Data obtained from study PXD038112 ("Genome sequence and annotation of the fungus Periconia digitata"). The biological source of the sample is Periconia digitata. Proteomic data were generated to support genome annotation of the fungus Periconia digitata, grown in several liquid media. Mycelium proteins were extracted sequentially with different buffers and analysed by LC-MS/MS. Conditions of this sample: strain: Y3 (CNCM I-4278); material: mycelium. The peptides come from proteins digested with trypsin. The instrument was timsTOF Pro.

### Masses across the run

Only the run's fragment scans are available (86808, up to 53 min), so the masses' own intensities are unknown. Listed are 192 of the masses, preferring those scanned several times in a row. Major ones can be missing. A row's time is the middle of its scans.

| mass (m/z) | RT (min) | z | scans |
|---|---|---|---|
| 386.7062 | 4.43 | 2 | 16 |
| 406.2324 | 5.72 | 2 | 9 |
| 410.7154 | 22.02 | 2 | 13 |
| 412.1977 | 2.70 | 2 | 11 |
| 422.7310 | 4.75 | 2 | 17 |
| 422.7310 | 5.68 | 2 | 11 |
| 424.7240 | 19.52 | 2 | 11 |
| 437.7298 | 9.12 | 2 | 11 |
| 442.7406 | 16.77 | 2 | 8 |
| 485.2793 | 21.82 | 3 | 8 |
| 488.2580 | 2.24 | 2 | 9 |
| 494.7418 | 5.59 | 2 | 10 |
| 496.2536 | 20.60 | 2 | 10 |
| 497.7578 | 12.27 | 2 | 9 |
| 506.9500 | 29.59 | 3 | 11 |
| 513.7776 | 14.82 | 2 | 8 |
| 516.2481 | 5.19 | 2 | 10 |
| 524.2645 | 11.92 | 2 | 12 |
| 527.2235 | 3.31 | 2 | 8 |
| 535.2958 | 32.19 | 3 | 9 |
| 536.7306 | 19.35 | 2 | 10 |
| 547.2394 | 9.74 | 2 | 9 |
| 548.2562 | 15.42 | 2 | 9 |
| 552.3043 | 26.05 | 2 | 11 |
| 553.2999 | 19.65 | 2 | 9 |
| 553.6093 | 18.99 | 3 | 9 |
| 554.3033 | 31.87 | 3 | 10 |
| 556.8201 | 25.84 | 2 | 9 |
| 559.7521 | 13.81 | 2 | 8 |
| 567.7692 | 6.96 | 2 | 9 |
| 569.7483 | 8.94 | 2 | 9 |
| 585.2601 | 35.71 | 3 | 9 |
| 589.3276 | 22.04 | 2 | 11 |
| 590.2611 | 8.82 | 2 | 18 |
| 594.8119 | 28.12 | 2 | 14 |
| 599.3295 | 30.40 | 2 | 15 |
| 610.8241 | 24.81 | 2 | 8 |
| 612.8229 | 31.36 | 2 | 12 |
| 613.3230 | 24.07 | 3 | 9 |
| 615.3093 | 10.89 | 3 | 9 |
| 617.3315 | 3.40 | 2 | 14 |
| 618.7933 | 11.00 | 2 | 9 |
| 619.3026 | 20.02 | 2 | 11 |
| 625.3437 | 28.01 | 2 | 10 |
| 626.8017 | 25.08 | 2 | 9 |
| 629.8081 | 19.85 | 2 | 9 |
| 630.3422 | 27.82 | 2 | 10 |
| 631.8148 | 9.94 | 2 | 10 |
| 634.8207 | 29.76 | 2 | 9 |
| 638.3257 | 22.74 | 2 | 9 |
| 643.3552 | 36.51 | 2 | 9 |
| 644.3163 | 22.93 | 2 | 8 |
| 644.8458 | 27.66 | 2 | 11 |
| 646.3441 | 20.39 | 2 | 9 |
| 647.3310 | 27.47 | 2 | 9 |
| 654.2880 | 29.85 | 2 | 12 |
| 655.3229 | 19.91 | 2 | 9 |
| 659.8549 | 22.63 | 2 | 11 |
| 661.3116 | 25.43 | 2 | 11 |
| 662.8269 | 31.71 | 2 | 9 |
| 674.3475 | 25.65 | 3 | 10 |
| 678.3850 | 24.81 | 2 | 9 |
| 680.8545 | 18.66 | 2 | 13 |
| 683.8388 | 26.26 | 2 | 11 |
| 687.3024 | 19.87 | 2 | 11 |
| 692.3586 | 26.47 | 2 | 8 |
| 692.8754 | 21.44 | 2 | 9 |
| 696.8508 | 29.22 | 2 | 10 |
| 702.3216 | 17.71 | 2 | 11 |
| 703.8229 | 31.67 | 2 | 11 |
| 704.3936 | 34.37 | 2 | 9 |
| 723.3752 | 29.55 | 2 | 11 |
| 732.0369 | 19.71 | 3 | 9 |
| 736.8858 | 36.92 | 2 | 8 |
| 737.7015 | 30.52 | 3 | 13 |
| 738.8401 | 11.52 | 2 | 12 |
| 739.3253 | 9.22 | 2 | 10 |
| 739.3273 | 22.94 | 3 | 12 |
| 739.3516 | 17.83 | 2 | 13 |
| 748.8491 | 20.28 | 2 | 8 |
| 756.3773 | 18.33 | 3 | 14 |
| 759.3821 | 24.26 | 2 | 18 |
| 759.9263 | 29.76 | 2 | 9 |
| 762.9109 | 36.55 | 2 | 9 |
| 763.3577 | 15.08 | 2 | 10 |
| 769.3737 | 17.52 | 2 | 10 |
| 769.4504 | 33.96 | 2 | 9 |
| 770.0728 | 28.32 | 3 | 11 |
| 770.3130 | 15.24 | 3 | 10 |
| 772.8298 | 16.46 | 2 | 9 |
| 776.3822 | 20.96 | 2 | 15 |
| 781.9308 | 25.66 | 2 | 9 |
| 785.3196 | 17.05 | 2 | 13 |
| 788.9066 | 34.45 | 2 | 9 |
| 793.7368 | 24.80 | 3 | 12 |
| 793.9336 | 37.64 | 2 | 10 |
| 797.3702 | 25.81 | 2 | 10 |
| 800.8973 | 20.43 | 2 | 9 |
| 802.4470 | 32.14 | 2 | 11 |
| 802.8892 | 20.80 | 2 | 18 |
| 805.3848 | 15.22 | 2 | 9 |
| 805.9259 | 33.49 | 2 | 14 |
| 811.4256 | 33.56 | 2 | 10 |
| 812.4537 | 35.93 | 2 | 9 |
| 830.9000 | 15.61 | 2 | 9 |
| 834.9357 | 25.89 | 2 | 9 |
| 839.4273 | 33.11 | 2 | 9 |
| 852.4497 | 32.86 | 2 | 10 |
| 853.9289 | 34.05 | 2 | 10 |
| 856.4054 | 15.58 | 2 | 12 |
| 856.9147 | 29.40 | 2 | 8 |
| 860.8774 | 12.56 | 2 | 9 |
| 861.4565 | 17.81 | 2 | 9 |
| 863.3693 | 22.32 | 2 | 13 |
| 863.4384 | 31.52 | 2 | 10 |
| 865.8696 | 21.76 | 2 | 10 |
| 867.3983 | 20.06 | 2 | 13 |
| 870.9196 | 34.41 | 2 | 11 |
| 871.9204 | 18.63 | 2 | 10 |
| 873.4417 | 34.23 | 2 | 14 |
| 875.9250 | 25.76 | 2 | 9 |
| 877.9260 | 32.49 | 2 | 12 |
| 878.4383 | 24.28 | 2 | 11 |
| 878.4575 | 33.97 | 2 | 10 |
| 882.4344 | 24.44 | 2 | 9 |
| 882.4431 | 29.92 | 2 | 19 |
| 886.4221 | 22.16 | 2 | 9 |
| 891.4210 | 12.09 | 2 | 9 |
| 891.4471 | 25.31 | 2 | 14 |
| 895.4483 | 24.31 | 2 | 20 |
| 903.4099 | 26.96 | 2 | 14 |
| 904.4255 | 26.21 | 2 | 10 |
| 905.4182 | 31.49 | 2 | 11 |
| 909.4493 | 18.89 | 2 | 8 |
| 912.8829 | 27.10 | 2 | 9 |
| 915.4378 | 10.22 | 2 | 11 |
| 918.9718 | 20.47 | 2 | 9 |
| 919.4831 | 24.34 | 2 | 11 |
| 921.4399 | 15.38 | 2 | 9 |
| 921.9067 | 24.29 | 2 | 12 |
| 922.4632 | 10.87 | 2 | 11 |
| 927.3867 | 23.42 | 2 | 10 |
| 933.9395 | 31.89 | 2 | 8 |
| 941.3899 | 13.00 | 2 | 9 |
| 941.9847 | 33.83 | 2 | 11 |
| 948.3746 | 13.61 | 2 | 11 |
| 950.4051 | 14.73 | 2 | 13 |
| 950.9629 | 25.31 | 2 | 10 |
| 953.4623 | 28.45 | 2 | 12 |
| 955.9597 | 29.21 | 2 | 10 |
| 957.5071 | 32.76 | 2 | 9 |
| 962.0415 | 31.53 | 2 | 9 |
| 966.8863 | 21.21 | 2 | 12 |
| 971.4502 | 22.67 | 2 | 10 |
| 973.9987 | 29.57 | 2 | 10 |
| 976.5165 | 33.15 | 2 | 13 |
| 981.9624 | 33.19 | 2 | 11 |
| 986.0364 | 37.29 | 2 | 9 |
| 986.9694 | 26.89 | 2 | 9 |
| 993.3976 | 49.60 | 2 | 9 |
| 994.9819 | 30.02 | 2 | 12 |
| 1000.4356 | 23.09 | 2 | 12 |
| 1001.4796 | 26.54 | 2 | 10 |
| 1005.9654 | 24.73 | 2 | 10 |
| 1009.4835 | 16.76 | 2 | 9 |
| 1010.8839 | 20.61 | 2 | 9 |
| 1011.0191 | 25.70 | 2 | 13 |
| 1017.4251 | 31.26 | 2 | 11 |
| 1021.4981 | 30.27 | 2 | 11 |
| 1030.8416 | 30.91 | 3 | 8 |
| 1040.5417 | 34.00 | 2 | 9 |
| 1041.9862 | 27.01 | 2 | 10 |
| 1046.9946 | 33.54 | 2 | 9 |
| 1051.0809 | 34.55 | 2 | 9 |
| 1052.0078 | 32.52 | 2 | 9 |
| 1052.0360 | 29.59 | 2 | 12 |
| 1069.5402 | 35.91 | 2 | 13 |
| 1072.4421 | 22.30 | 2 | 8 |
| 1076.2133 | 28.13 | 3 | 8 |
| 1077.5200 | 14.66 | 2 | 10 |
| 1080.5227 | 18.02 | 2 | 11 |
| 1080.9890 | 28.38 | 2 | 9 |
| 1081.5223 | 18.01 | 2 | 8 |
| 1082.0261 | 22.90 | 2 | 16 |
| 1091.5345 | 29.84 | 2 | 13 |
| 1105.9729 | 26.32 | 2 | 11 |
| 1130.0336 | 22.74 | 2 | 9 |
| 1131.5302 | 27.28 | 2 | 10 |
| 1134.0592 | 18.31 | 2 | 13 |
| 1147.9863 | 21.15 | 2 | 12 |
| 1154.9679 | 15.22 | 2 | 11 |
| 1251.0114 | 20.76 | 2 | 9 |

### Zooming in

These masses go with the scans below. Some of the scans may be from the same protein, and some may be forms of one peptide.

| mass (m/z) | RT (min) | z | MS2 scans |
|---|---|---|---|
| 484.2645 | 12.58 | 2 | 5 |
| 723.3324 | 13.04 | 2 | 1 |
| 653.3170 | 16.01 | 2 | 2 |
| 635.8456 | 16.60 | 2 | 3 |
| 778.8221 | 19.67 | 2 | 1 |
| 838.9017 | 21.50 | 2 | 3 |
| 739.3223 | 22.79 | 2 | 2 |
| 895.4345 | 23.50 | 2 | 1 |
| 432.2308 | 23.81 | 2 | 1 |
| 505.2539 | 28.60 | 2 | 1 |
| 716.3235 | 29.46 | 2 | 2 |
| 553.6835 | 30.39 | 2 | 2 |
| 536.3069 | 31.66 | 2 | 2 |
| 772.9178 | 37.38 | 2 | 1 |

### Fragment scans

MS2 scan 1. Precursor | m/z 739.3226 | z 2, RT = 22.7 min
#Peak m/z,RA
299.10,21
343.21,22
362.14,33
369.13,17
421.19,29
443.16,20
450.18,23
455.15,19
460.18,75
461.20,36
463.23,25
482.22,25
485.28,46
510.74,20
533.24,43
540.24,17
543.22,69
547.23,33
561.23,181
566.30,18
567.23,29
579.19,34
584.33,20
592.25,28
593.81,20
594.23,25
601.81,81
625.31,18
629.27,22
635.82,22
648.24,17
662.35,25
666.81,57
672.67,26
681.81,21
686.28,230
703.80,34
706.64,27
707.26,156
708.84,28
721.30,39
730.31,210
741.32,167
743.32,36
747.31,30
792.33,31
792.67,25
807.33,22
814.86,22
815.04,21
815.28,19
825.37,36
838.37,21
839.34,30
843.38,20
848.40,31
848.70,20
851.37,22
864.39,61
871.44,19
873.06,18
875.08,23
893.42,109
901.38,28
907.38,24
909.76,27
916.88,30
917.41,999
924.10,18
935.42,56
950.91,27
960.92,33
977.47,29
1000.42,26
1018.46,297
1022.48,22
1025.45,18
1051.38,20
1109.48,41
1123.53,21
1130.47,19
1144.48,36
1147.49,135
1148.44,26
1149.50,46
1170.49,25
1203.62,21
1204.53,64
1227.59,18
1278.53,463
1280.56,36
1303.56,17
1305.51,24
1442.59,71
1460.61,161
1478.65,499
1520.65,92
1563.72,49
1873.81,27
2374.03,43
Call: AQMETPIDMNDGR
Conf.: confident, 99%
Source protein: ABC transporter domain-containing protein (PDIGIT_LOCUS12746, A0A9W4UP63)
Peak annotations: y4 = 461.20 | y5 = 592.25 | y6 = 707.26 | y8 = 917.41 | y9 = 1018.46 | y10 = 1147.49 | y11 = 1278.53 | y12(2+) = 703.80 | b4 = 460.18 | b5 = 561.23 | y10-NH3 = 1130.47 | b4-NH3 = 443.16 | b5-H2O = 543.22 | b9-NH3 = 1000.42 | parent-H2O(2+) = 730.31 | internal-MET = 362.14

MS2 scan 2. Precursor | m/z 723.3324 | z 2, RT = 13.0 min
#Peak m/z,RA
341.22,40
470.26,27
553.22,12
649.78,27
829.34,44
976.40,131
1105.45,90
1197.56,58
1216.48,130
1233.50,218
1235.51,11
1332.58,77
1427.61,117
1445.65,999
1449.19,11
Call: LVQEFDDHEASR
Conf.: probable, 90%
Source protein: ABC transporter domain-containing protein (PDIGIT_LOCUS12746, A0A9W4UP63)
Peak annotations: y7 = 829.34 | y8 = 976.40 | y9 = 1105.45 | y9(2+) = 553.22 | y10 = 1233.50 | y11 = 1332.58 | b3 = 341.22 | b4 = 470.26 | y10-NH3 = 1216.48 | parent = 1445.65

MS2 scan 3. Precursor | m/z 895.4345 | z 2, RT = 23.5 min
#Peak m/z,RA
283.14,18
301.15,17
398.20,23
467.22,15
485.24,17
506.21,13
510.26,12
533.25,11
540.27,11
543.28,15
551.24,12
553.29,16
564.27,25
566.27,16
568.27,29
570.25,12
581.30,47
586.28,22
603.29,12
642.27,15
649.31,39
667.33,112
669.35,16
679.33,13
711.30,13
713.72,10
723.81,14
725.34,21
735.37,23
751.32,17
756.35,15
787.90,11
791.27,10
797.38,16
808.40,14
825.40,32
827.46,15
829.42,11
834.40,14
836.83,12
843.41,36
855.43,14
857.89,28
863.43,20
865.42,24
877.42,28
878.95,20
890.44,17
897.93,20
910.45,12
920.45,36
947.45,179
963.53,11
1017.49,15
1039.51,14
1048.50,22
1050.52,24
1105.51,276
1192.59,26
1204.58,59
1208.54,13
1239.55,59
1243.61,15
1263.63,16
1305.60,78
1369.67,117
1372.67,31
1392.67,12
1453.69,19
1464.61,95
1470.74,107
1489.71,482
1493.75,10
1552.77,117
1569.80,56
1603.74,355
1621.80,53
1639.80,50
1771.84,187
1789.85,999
Call: SVNPSTVGTPVMSEAEGK
Conf.: confident, 99%
Source protein: ABC transporter domain-containing protein (PDIGIT_LOCUS12746, A0A9W4UP63)
Peak annotations: y5 = 533.25 | y7 = 751.32 | y9 = 947.45 | y10 = 1048.50 | y11 = 1105.51 | y12 = 1204.58 | y13 = 1305.60 | y14 = 1392.67 | y15 = 1489.71 | y16 = 1603.74 | b3 = 301.15 | b4 = 398.20 | b5 = 485.24 | b6 = 586.28 | b9 = 843.41 | b11 = 1039.51 | b3-H2O = 283.14 | b5-H2O = 467.22 | b6-H2O = 568.27 | b7-H2O = 667.33 | b8-NH3 = 725.34 | b9-H2O = 825.40 | parent = 1789.85

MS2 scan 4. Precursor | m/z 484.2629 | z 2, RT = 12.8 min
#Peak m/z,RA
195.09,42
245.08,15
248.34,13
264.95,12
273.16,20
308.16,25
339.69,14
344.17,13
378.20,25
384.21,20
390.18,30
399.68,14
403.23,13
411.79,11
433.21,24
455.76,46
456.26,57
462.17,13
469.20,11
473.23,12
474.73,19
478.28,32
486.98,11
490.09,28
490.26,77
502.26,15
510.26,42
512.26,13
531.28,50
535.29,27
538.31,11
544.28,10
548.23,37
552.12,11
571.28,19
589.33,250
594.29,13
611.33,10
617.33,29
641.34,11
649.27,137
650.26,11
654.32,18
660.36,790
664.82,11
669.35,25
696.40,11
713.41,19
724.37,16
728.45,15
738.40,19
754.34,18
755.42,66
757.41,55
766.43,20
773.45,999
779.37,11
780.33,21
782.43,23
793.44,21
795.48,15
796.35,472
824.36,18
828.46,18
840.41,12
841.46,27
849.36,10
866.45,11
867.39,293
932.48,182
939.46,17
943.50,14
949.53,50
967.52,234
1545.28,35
Call: GHLAVSLDR
Conf.: confident, 99%
Source protein: ABC transporter domain-containing protein (PDIGIT_LOCUS12746, A0A9W4UP63)
Peak annotations: y3 = 403.23 | y4 = 490.26 | y5 = 589.33 | y6 = 660.36 | y7 = 773.45 | y8(2+) = 455.76 | b5 = 478.28 | b7(2+) = 339.69 | y4-NH3 = 473.23 | parent = 967.52

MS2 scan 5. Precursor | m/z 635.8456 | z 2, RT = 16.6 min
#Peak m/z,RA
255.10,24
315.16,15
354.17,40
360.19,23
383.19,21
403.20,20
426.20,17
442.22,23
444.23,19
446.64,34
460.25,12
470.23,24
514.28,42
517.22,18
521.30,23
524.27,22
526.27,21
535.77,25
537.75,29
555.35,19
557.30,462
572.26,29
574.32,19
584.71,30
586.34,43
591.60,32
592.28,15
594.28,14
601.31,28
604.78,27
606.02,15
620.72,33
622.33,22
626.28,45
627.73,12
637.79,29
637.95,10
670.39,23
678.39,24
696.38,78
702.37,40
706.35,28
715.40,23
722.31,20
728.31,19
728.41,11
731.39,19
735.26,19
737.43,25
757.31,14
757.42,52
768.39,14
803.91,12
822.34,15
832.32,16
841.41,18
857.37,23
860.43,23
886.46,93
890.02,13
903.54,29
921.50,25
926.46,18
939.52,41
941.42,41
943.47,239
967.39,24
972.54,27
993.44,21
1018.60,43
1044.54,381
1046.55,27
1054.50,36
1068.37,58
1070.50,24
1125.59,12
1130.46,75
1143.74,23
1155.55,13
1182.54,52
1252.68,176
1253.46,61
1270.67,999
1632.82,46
Call: ILTGESIPQQGK
Conf.: confident, 99%
Source protein: ABC transporter domain-containing protein (PDIGIT_LOCUS12746, A0A9W4UP63)
Peak annotations: y4 = 460.25 | y5 = 557.30 | y6 = 670.39 | y7 = 757.42 | y8 = 886.46 | y9 = 943.47 | y10 = 1044.54 | b5 = 514.28 | b6 = 601.31 | b9 = 939.52 | y3-NH3 = 315.16 | y9-NH3 = 926.46 | b7-H2O = 696.38 | b9-H2O = 921.50

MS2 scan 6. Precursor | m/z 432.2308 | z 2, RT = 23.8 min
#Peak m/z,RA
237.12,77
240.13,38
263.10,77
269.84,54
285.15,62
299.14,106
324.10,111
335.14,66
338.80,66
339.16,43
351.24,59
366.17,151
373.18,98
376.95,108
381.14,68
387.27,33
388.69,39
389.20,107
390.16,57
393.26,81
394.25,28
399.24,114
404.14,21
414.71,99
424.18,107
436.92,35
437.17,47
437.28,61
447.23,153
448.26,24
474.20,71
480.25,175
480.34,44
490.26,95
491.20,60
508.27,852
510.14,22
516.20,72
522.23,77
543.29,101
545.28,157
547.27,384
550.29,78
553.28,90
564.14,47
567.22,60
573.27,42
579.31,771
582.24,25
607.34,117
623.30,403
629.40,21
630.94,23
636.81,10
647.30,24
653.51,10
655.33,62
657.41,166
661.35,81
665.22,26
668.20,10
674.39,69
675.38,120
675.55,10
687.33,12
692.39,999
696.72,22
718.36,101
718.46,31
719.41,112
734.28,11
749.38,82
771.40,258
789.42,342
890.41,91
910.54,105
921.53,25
Call: GNLADFVK
Conf.: probable, 95%
Source protein: ABC transporter domain-containing protein (PDIGIT_LOCUS12746, A0A9W4UP63)
Peak annotations: y3 = 393.26 | y4 = 508.27 | y5 = 579.31 | y6 = 692.39 | b3 = 285.15 | y4-H2O = 490.26 | y6-H2O = 674.39 | y6-NH3 = 675.38 | y7-NH3 = 789.42 | b4-NH3 = 339.16

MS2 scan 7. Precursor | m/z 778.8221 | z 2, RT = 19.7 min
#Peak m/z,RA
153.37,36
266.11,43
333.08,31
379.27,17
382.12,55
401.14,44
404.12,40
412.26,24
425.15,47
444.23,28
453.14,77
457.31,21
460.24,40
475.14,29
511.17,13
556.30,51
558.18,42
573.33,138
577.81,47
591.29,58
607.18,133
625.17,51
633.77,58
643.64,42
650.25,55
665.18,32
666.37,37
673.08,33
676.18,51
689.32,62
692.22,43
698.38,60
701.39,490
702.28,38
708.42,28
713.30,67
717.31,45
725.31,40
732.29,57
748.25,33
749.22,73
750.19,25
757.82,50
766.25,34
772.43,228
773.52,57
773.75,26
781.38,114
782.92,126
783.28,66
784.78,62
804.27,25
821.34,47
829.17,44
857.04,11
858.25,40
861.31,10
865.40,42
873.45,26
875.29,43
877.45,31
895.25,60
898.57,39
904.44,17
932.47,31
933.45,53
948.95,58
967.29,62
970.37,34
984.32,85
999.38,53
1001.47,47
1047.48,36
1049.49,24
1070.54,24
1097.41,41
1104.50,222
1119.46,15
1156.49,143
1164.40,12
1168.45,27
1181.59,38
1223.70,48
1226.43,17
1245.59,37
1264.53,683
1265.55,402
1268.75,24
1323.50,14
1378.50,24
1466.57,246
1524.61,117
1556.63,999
Call: EYC[Carbamidomethyl]GDC[Carbamidomethyl]AGALEGVR
Conf.: confident, 99%
Source protein: Transcription factor SipA3 (PDIGIT_LOCUS3933, A0A9W4U9Z9)
Peak annotations: y4 = 460.24 | y5 = 573.33 | y7 = 701.39 | y8 = 772.43 | y9 = 932.47 | y10 = 1047.48 | y11 = 1104.50 | y12 = 1264.53 | b3 = 453.14 | b9 = 984.32 | b10 = 1097.41 | b11 = 1226.43 | y5-NH3 = 556.30 | b5-H2O = 607.18 | b8-H2O = 895.25 | a3 = 425.15 | parent = 1556.63 | internal-C[Carbamidomethyl]GD = 333.08 | internal-GDC[Carbamidomethyl]A = 404.12

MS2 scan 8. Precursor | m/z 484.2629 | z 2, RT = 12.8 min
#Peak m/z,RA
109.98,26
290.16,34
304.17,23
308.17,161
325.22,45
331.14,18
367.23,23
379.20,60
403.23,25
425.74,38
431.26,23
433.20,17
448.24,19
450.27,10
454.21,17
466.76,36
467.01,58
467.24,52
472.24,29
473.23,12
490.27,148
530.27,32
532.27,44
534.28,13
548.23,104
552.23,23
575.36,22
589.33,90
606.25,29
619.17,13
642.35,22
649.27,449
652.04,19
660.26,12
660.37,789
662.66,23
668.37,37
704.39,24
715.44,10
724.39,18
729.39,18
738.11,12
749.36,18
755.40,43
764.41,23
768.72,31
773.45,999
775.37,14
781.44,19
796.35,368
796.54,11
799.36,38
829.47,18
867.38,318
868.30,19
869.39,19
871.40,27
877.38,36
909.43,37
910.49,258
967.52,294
The same precursor as scan 4 and at about the same time. Shared peaks include scan 4's y3, y4, y5, y6 and y7.
Call: GHLAVSLDR
Conf.: confident, 99%
Source protein: ABC transporter domain-containing protein (PDIGIT_LOCUS12746, A0A9W4UP63)
Peak annotations: y3 = 403.23 | y4 = 490.27 | y5 = 589.33 | y6 = 660.37 | y7 = 773.45 | b3 = 308.17 | b4 = 379.20 | y4-H2O = 472.24 | y4-NH3 = 473.23 | y6-H2O = 642.35 | b3-H2O = 290.16

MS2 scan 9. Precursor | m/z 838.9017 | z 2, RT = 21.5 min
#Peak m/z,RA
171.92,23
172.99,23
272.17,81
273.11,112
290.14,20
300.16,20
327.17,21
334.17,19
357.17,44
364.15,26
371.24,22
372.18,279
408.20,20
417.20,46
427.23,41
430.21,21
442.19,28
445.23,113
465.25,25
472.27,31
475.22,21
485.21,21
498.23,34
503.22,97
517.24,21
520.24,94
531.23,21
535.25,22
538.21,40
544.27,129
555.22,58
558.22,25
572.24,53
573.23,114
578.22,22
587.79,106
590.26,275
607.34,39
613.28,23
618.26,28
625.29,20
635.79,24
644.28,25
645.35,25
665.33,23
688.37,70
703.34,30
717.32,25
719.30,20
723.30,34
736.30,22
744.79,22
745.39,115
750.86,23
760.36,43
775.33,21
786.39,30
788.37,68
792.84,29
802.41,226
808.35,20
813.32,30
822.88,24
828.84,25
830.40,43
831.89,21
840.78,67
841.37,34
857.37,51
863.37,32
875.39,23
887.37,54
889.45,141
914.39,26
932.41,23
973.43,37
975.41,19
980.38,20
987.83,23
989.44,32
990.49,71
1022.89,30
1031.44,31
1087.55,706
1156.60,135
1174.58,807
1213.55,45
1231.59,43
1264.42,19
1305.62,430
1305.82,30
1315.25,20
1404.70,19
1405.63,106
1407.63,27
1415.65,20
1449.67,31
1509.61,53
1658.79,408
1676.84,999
Call: no reliable match

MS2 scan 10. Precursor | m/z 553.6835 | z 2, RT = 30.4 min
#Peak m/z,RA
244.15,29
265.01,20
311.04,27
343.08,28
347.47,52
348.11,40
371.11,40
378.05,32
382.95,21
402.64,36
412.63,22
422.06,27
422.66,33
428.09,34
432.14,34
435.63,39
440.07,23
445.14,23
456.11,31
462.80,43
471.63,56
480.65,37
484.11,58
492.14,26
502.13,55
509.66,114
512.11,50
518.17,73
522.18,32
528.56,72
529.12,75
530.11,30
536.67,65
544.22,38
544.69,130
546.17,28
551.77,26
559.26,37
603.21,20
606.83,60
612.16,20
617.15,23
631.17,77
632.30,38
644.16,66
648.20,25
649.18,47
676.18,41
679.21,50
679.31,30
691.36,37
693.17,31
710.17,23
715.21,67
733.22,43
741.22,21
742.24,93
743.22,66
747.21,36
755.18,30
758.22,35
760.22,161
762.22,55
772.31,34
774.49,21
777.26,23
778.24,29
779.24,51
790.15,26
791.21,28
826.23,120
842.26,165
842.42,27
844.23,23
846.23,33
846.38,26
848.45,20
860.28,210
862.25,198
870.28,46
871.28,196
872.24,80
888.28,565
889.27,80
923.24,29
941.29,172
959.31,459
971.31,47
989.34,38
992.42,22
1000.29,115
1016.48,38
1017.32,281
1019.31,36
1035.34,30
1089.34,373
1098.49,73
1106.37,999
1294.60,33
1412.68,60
Call: no peptide assigned

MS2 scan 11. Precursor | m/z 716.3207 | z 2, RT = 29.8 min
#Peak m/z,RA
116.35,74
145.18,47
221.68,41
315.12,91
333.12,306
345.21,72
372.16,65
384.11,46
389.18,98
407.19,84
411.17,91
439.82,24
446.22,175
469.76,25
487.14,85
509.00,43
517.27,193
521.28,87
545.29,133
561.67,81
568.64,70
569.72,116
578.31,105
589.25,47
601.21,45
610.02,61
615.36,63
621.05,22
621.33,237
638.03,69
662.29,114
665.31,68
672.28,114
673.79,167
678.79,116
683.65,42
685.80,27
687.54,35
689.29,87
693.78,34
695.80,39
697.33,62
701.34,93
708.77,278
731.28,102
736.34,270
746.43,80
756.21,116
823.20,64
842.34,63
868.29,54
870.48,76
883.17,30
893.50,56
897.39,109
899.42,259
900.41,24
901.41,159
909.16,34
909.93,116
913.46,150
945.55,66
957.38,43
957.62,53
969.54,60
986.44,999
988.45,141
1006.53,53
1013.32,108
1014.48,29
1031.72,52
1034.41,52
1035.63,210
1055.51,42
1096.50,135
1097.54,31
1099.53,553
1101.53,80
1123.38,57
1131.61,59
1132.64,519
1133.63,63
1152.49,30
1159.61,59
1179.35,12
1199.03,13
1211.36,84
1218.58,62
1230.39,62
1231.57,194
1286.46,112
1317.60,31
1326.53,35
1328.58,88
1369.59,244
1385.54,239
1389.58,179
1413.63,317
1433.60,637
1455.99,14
Call: NSMISYDTLMEK
Conf.: confident, 99%
Source protein: ABC transporter domain-containing protein (PDIGIT_LOCUS12746, A0A9W4UP63)
Peak annotations: y3 = 407.19 | y5 = 621.33 | y6 = 736.34 | y7 = 899.42 | y8 = 986.44 | y9 = 1099.53 | y11 = 1317.60 | b3 = 333.12 | y3-H2O = 389.18

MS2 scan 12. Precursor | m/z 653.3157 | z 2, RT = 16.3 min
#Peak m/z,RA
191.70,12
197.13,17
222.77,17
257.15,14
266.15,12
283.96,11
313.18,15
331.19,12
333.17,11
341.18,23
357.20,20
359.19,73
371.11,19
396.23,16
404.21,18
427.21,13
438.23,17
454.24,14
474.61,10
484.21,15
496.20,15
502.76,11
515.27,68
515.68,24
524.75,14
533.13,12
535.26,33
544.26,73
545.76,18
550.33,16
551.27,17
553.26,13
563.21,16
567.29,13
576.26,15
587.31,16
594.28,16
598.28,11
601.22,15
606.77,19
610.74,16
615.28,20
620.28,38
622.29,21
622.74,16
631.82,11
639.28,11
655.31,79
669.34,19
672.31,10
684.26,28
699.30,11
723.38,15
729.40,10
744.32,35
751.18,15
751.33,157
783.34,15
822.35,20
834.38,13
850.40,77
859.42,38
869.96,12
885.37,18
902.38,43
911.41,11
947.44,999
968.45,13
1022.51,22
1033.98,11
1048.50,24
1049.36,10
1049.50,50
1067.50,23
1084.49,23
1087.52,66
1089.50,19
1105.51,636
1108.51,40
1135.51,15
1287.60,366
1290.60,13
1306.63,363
Compared with scan 3, the neutral mass is about 484.24 Da lighter. The peaks in common include scan 3's y7, y9, y10 and y11.
Call: TVGTPVMSEAEGK
Conf.: confident, 99%
Source protein: ABC transporter domain-containing protein (PDIGIT_LOCUS12746, A0A9W4UP63)
Peak annotations: y3 = 333.17 | y4 = 404.21 | y6 = 620.28 | y7 = 751.33 | y8 = 850.40 | y9 = 947.44 | y10 = 1048.50 | y10(2+) = 524.75 | y11 = 1105.51 | y11(2+) = 553.26 | b4 = 359.19 | y11-H2O = 1087.52 | y11-H2O(2+) = 544.26 | y12-NH3(2+) = 594.28 | b4-H2O = 341.18 | b5-H2O = 438.23 | b11-H2O = 1084.49 | a4 = 331.19 | internal-PV = 197.13 | internal-PVMSEA = 615.28

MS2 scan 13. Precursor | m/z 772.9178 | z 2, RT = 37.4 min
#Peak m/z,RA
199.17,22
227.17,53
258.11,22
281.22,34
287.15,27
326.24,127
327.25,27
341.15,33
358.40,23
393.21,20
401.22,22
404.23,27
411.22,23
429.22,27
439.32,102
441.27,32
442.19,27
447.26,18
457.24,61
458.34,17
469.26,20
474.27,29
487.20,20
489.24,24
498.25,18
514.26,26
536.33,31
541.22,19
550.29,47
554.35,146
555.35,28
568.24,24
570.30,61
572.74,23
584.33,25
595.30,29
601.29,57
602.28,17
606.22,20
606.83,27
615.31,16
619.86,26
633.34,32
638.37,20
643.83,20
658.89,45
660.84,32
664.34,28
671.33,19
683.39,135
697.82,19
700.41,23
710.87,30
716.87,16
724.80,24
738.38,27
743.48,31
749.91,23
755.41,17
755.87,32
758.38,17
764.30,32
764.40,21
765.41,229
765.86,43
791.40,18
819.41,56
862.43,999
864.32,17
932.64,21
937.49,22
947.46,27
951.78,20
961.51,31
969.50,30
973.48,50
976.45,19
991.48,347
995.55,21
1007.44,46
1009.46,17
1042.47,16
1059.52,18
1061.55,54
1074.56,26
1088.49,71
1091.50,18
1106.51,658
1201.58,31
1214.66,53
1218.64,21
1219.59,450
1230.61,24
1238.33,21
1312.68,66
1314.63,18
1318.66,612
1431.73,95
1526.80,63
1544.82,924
Call: LLVLDEPTNFLDR
Conf.: confident, 99%
Source protein: ABC transporter domain-containing protein (PDIGIT_LOCUS12746, A0A9W4UP63)
Peak annotations: y5 = 664.34 | y7 = 862.43 | y8 = 991.48 | y9 = 1106.51 | y10 = 1219.59 | y11 = 1318.66 | y12 = 1431.73 | b3 = 326.24 | b4 = 439.32 | b5 = 554.35 | b6 = 683.39 | y8-H2O = 973.48 | y9-H2O = 1088.49 | y10-H2O = 1201.58 | parent-NH3(2+) = 764.40 | parent = 1544.82 | internal-LVLD = 441.27 | internal-EPTN = 442.19

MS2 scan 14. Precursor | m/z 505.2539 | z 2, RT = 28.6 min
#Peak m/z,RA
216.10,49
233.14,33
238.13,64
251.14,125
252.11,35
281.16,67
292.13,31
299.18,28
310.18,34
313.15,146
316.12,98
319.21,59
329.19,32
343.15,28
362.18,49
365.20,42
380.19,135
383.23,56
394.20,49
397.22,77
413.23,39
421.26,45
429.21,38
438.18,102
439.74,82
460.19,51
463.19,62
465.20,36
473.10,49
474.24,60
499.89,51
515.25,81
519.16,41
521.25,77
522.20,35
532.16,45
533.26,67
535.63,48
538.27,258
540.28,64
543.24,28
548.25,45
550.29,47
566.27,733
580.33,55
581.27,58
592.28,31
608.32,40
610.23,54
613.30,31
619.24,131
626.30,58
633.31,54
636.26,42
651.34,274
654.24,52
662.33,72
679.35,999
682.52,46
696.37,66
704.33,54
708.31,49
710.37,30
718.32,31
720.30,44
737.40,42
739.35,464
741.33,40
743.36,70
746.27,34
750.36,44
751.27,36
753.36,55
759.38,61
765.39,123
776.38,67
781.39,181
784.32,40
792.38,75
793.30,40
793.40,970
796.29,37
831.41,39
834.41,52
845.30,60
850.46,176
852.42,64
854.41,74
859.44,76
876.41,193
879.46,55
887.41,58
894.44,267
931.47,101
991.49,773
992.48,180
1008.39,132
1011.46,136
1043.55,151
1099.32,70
Call: HIEWLNTP
Conf.: confident, 98%
Source protein: ABC transporter domain-containing protein (PDIGIT_LOCUS12746, A0A9W4UP63)
Peak annotations: b3 = 380.19 | b4 = 566.27 | b5 = 679.35 | b6 = 793.40 | b7 = 894.44 | y3-H2O = 313.15 | y5-NH3 = 613.30 | b2-H2O = 233.14 | b3-H2O = 362.18 | b4-H2O = 548.25 | b6-NH3 = 776.38 | b7-H2O = 876.41 | a4 = 538.27 | a6 = 765.39 | internal-IEW = 429.21

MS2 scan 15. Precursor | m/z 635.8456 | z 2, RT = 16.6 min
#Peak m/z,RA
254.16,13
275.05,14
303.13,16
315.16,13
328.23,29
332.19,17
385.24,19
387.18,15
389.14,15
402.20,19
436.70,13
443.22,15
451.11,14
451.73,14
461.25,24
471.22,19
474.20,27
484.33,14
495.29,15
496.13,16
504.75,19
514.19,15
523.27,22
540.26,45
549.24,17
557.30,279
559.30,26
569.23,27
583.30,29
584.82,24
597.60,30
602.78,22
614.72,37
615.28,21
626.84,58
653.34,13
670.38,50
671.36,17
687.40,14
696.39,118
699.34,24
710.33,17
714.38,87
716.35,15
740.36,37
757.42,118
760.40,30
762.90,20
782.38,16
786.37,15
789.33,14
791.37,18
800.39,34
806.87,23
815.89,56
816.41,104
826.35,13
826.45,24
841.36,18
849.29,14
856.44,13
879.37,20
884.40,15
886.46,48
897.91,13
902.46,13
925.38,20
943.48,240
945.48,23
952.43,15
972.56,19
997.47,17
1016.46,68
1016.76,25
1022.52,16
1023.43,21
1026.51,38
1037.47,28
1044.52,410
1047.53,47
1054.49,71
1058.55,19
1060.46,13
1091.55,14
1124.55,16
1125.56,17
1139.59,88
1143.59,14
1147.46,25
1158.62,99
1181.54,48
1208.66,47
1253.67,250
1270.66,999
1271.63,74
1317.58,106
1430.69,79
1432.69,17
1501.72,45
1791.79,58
The same precursor as scan 5 and at about the same time. Recurring here: that scan's y5, y6, y8, y9 and y10.
Call: ILTGESIPQQGK
Conf.: confident, 99%
Source protein: ABC transporter domain-containing protein (PDIGIT_LOCUS12746, A0A9W4UP63)
Peak annotations: y3 = 332.19 | y5 = 557.30 | y6 = 670.38 | y8 = 886.46 | y9 = 943.48 | y10 = 1044.52 | b4 = 385.24 | y4-NH3 = 443.22 | y10-H2O = 1026.51 | y11-H2O = 1139.59 | b6-H2O = 583.30 | b7-H2O = 696.39 | parent-H2O(2+) = 626.84 | internal-GESI = 387.18
Probably mixed in: IC[Carbamidomethyl]EAIDSVDTTATSHQR (3+, m/z 635.29): y6 = 699.34 | y9 = 1016.46 | y12 = 1317.58 | y14 = 1501.72

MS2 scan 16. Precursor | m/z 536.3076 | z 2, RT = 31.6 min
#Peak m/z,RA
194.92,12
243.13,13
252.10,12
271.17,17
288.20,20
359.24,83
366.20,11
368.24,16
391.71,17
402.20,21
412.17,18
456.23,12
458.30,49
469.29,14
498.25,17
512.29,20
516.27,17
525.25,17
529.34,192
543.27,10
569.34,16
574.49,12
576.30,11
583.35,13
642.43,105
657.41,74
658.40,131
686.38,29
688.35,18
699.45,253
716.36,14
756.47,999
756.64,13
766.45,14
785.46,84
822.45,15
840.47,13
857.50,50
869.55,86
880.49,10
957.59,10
Call: DSLGGLAVAIR
Conf.: confident, 99%
Source protein: ABC transporter domain-containing protein (PDIGIT_LOCUS12746, A0A9W4UP63)
Peak annotations: y3 = 359.24 | y5 = 529.34 | y6 = 642.43 | y7 = 699.45 | y8 = 756.47 | y9 = 869.55 | b6 = 543.27

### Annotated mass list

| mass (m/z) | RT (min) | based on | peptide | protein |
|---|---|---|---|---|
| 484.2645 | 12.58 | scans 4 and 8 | GHLAVSLDR | ABC transporter domain-containing protein (A0A9W4UP63) |
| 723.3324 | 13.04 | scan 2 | LVQEFDDHEASR | ABC transporter domain-containing protein (A0A9W4UP63) |
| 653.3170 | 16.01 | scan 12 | TVGTPVMSEAEGK | ABC transporter domain-containing protein (A0A9W4UP63) |
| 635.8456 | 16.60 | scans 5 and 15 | ILTGESIPQQGK | ABC transporter domain-containing protein (A0A9W4UP63) |
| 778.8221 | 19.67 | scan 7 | EYC[Carbamidomethyl]GDC[Carbamidomethyl]AGALEGVR | Transcription factor SipA3 (A0A9W4U9Z9) |
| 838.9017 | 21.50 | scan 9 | unknown | - |
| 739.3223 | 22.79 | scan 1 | AQMETPIDMNDGR | ABC transporter domain-containing protein (A0A9W4UP63) |
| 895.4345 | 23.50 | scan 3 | SVNPSTVGTPVMSEAEGK | ABC transporter domain-containing protein (A0A9W4UP63) |
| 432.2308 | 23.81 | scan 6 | GNLADFVK | ABC transporter domain-containing protein (A0A9W4UP63) |
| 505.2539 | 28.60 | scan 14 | HIEWLNTP | ABC transporter domain-containing protein (A0A9W4UP63) |
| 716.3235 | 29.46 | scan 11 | NSMISYDTLMEK | ABC transporter domain-containing protein (A0A9W4UP63) |
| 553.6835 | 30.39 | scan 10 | unknown | - |
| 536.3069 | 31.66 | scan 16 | DSLGGLAVAIR | ABC transporter domain-containing protein (A0A9W4UP63) |
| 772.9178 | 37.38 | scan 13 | LLVLDEPTNFLDR | ABC transporter domain-containing protein (A0A9W4UP63) |

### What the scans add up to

- Scans 1, 2, 3, 4, 5, 6, 8, 11, 12, 13, 14, 15 and 16: 11 peptides of ABC transporter domain-containing protein (PDIGIT_LOCUS12746, A0A9W4UP63). These scans cover residues 684-691, 774-785, 843-855, 887-898, 903-914, 969-992, 1027-1035, 1052-1069 and 1098-1105 of its 1119 residues.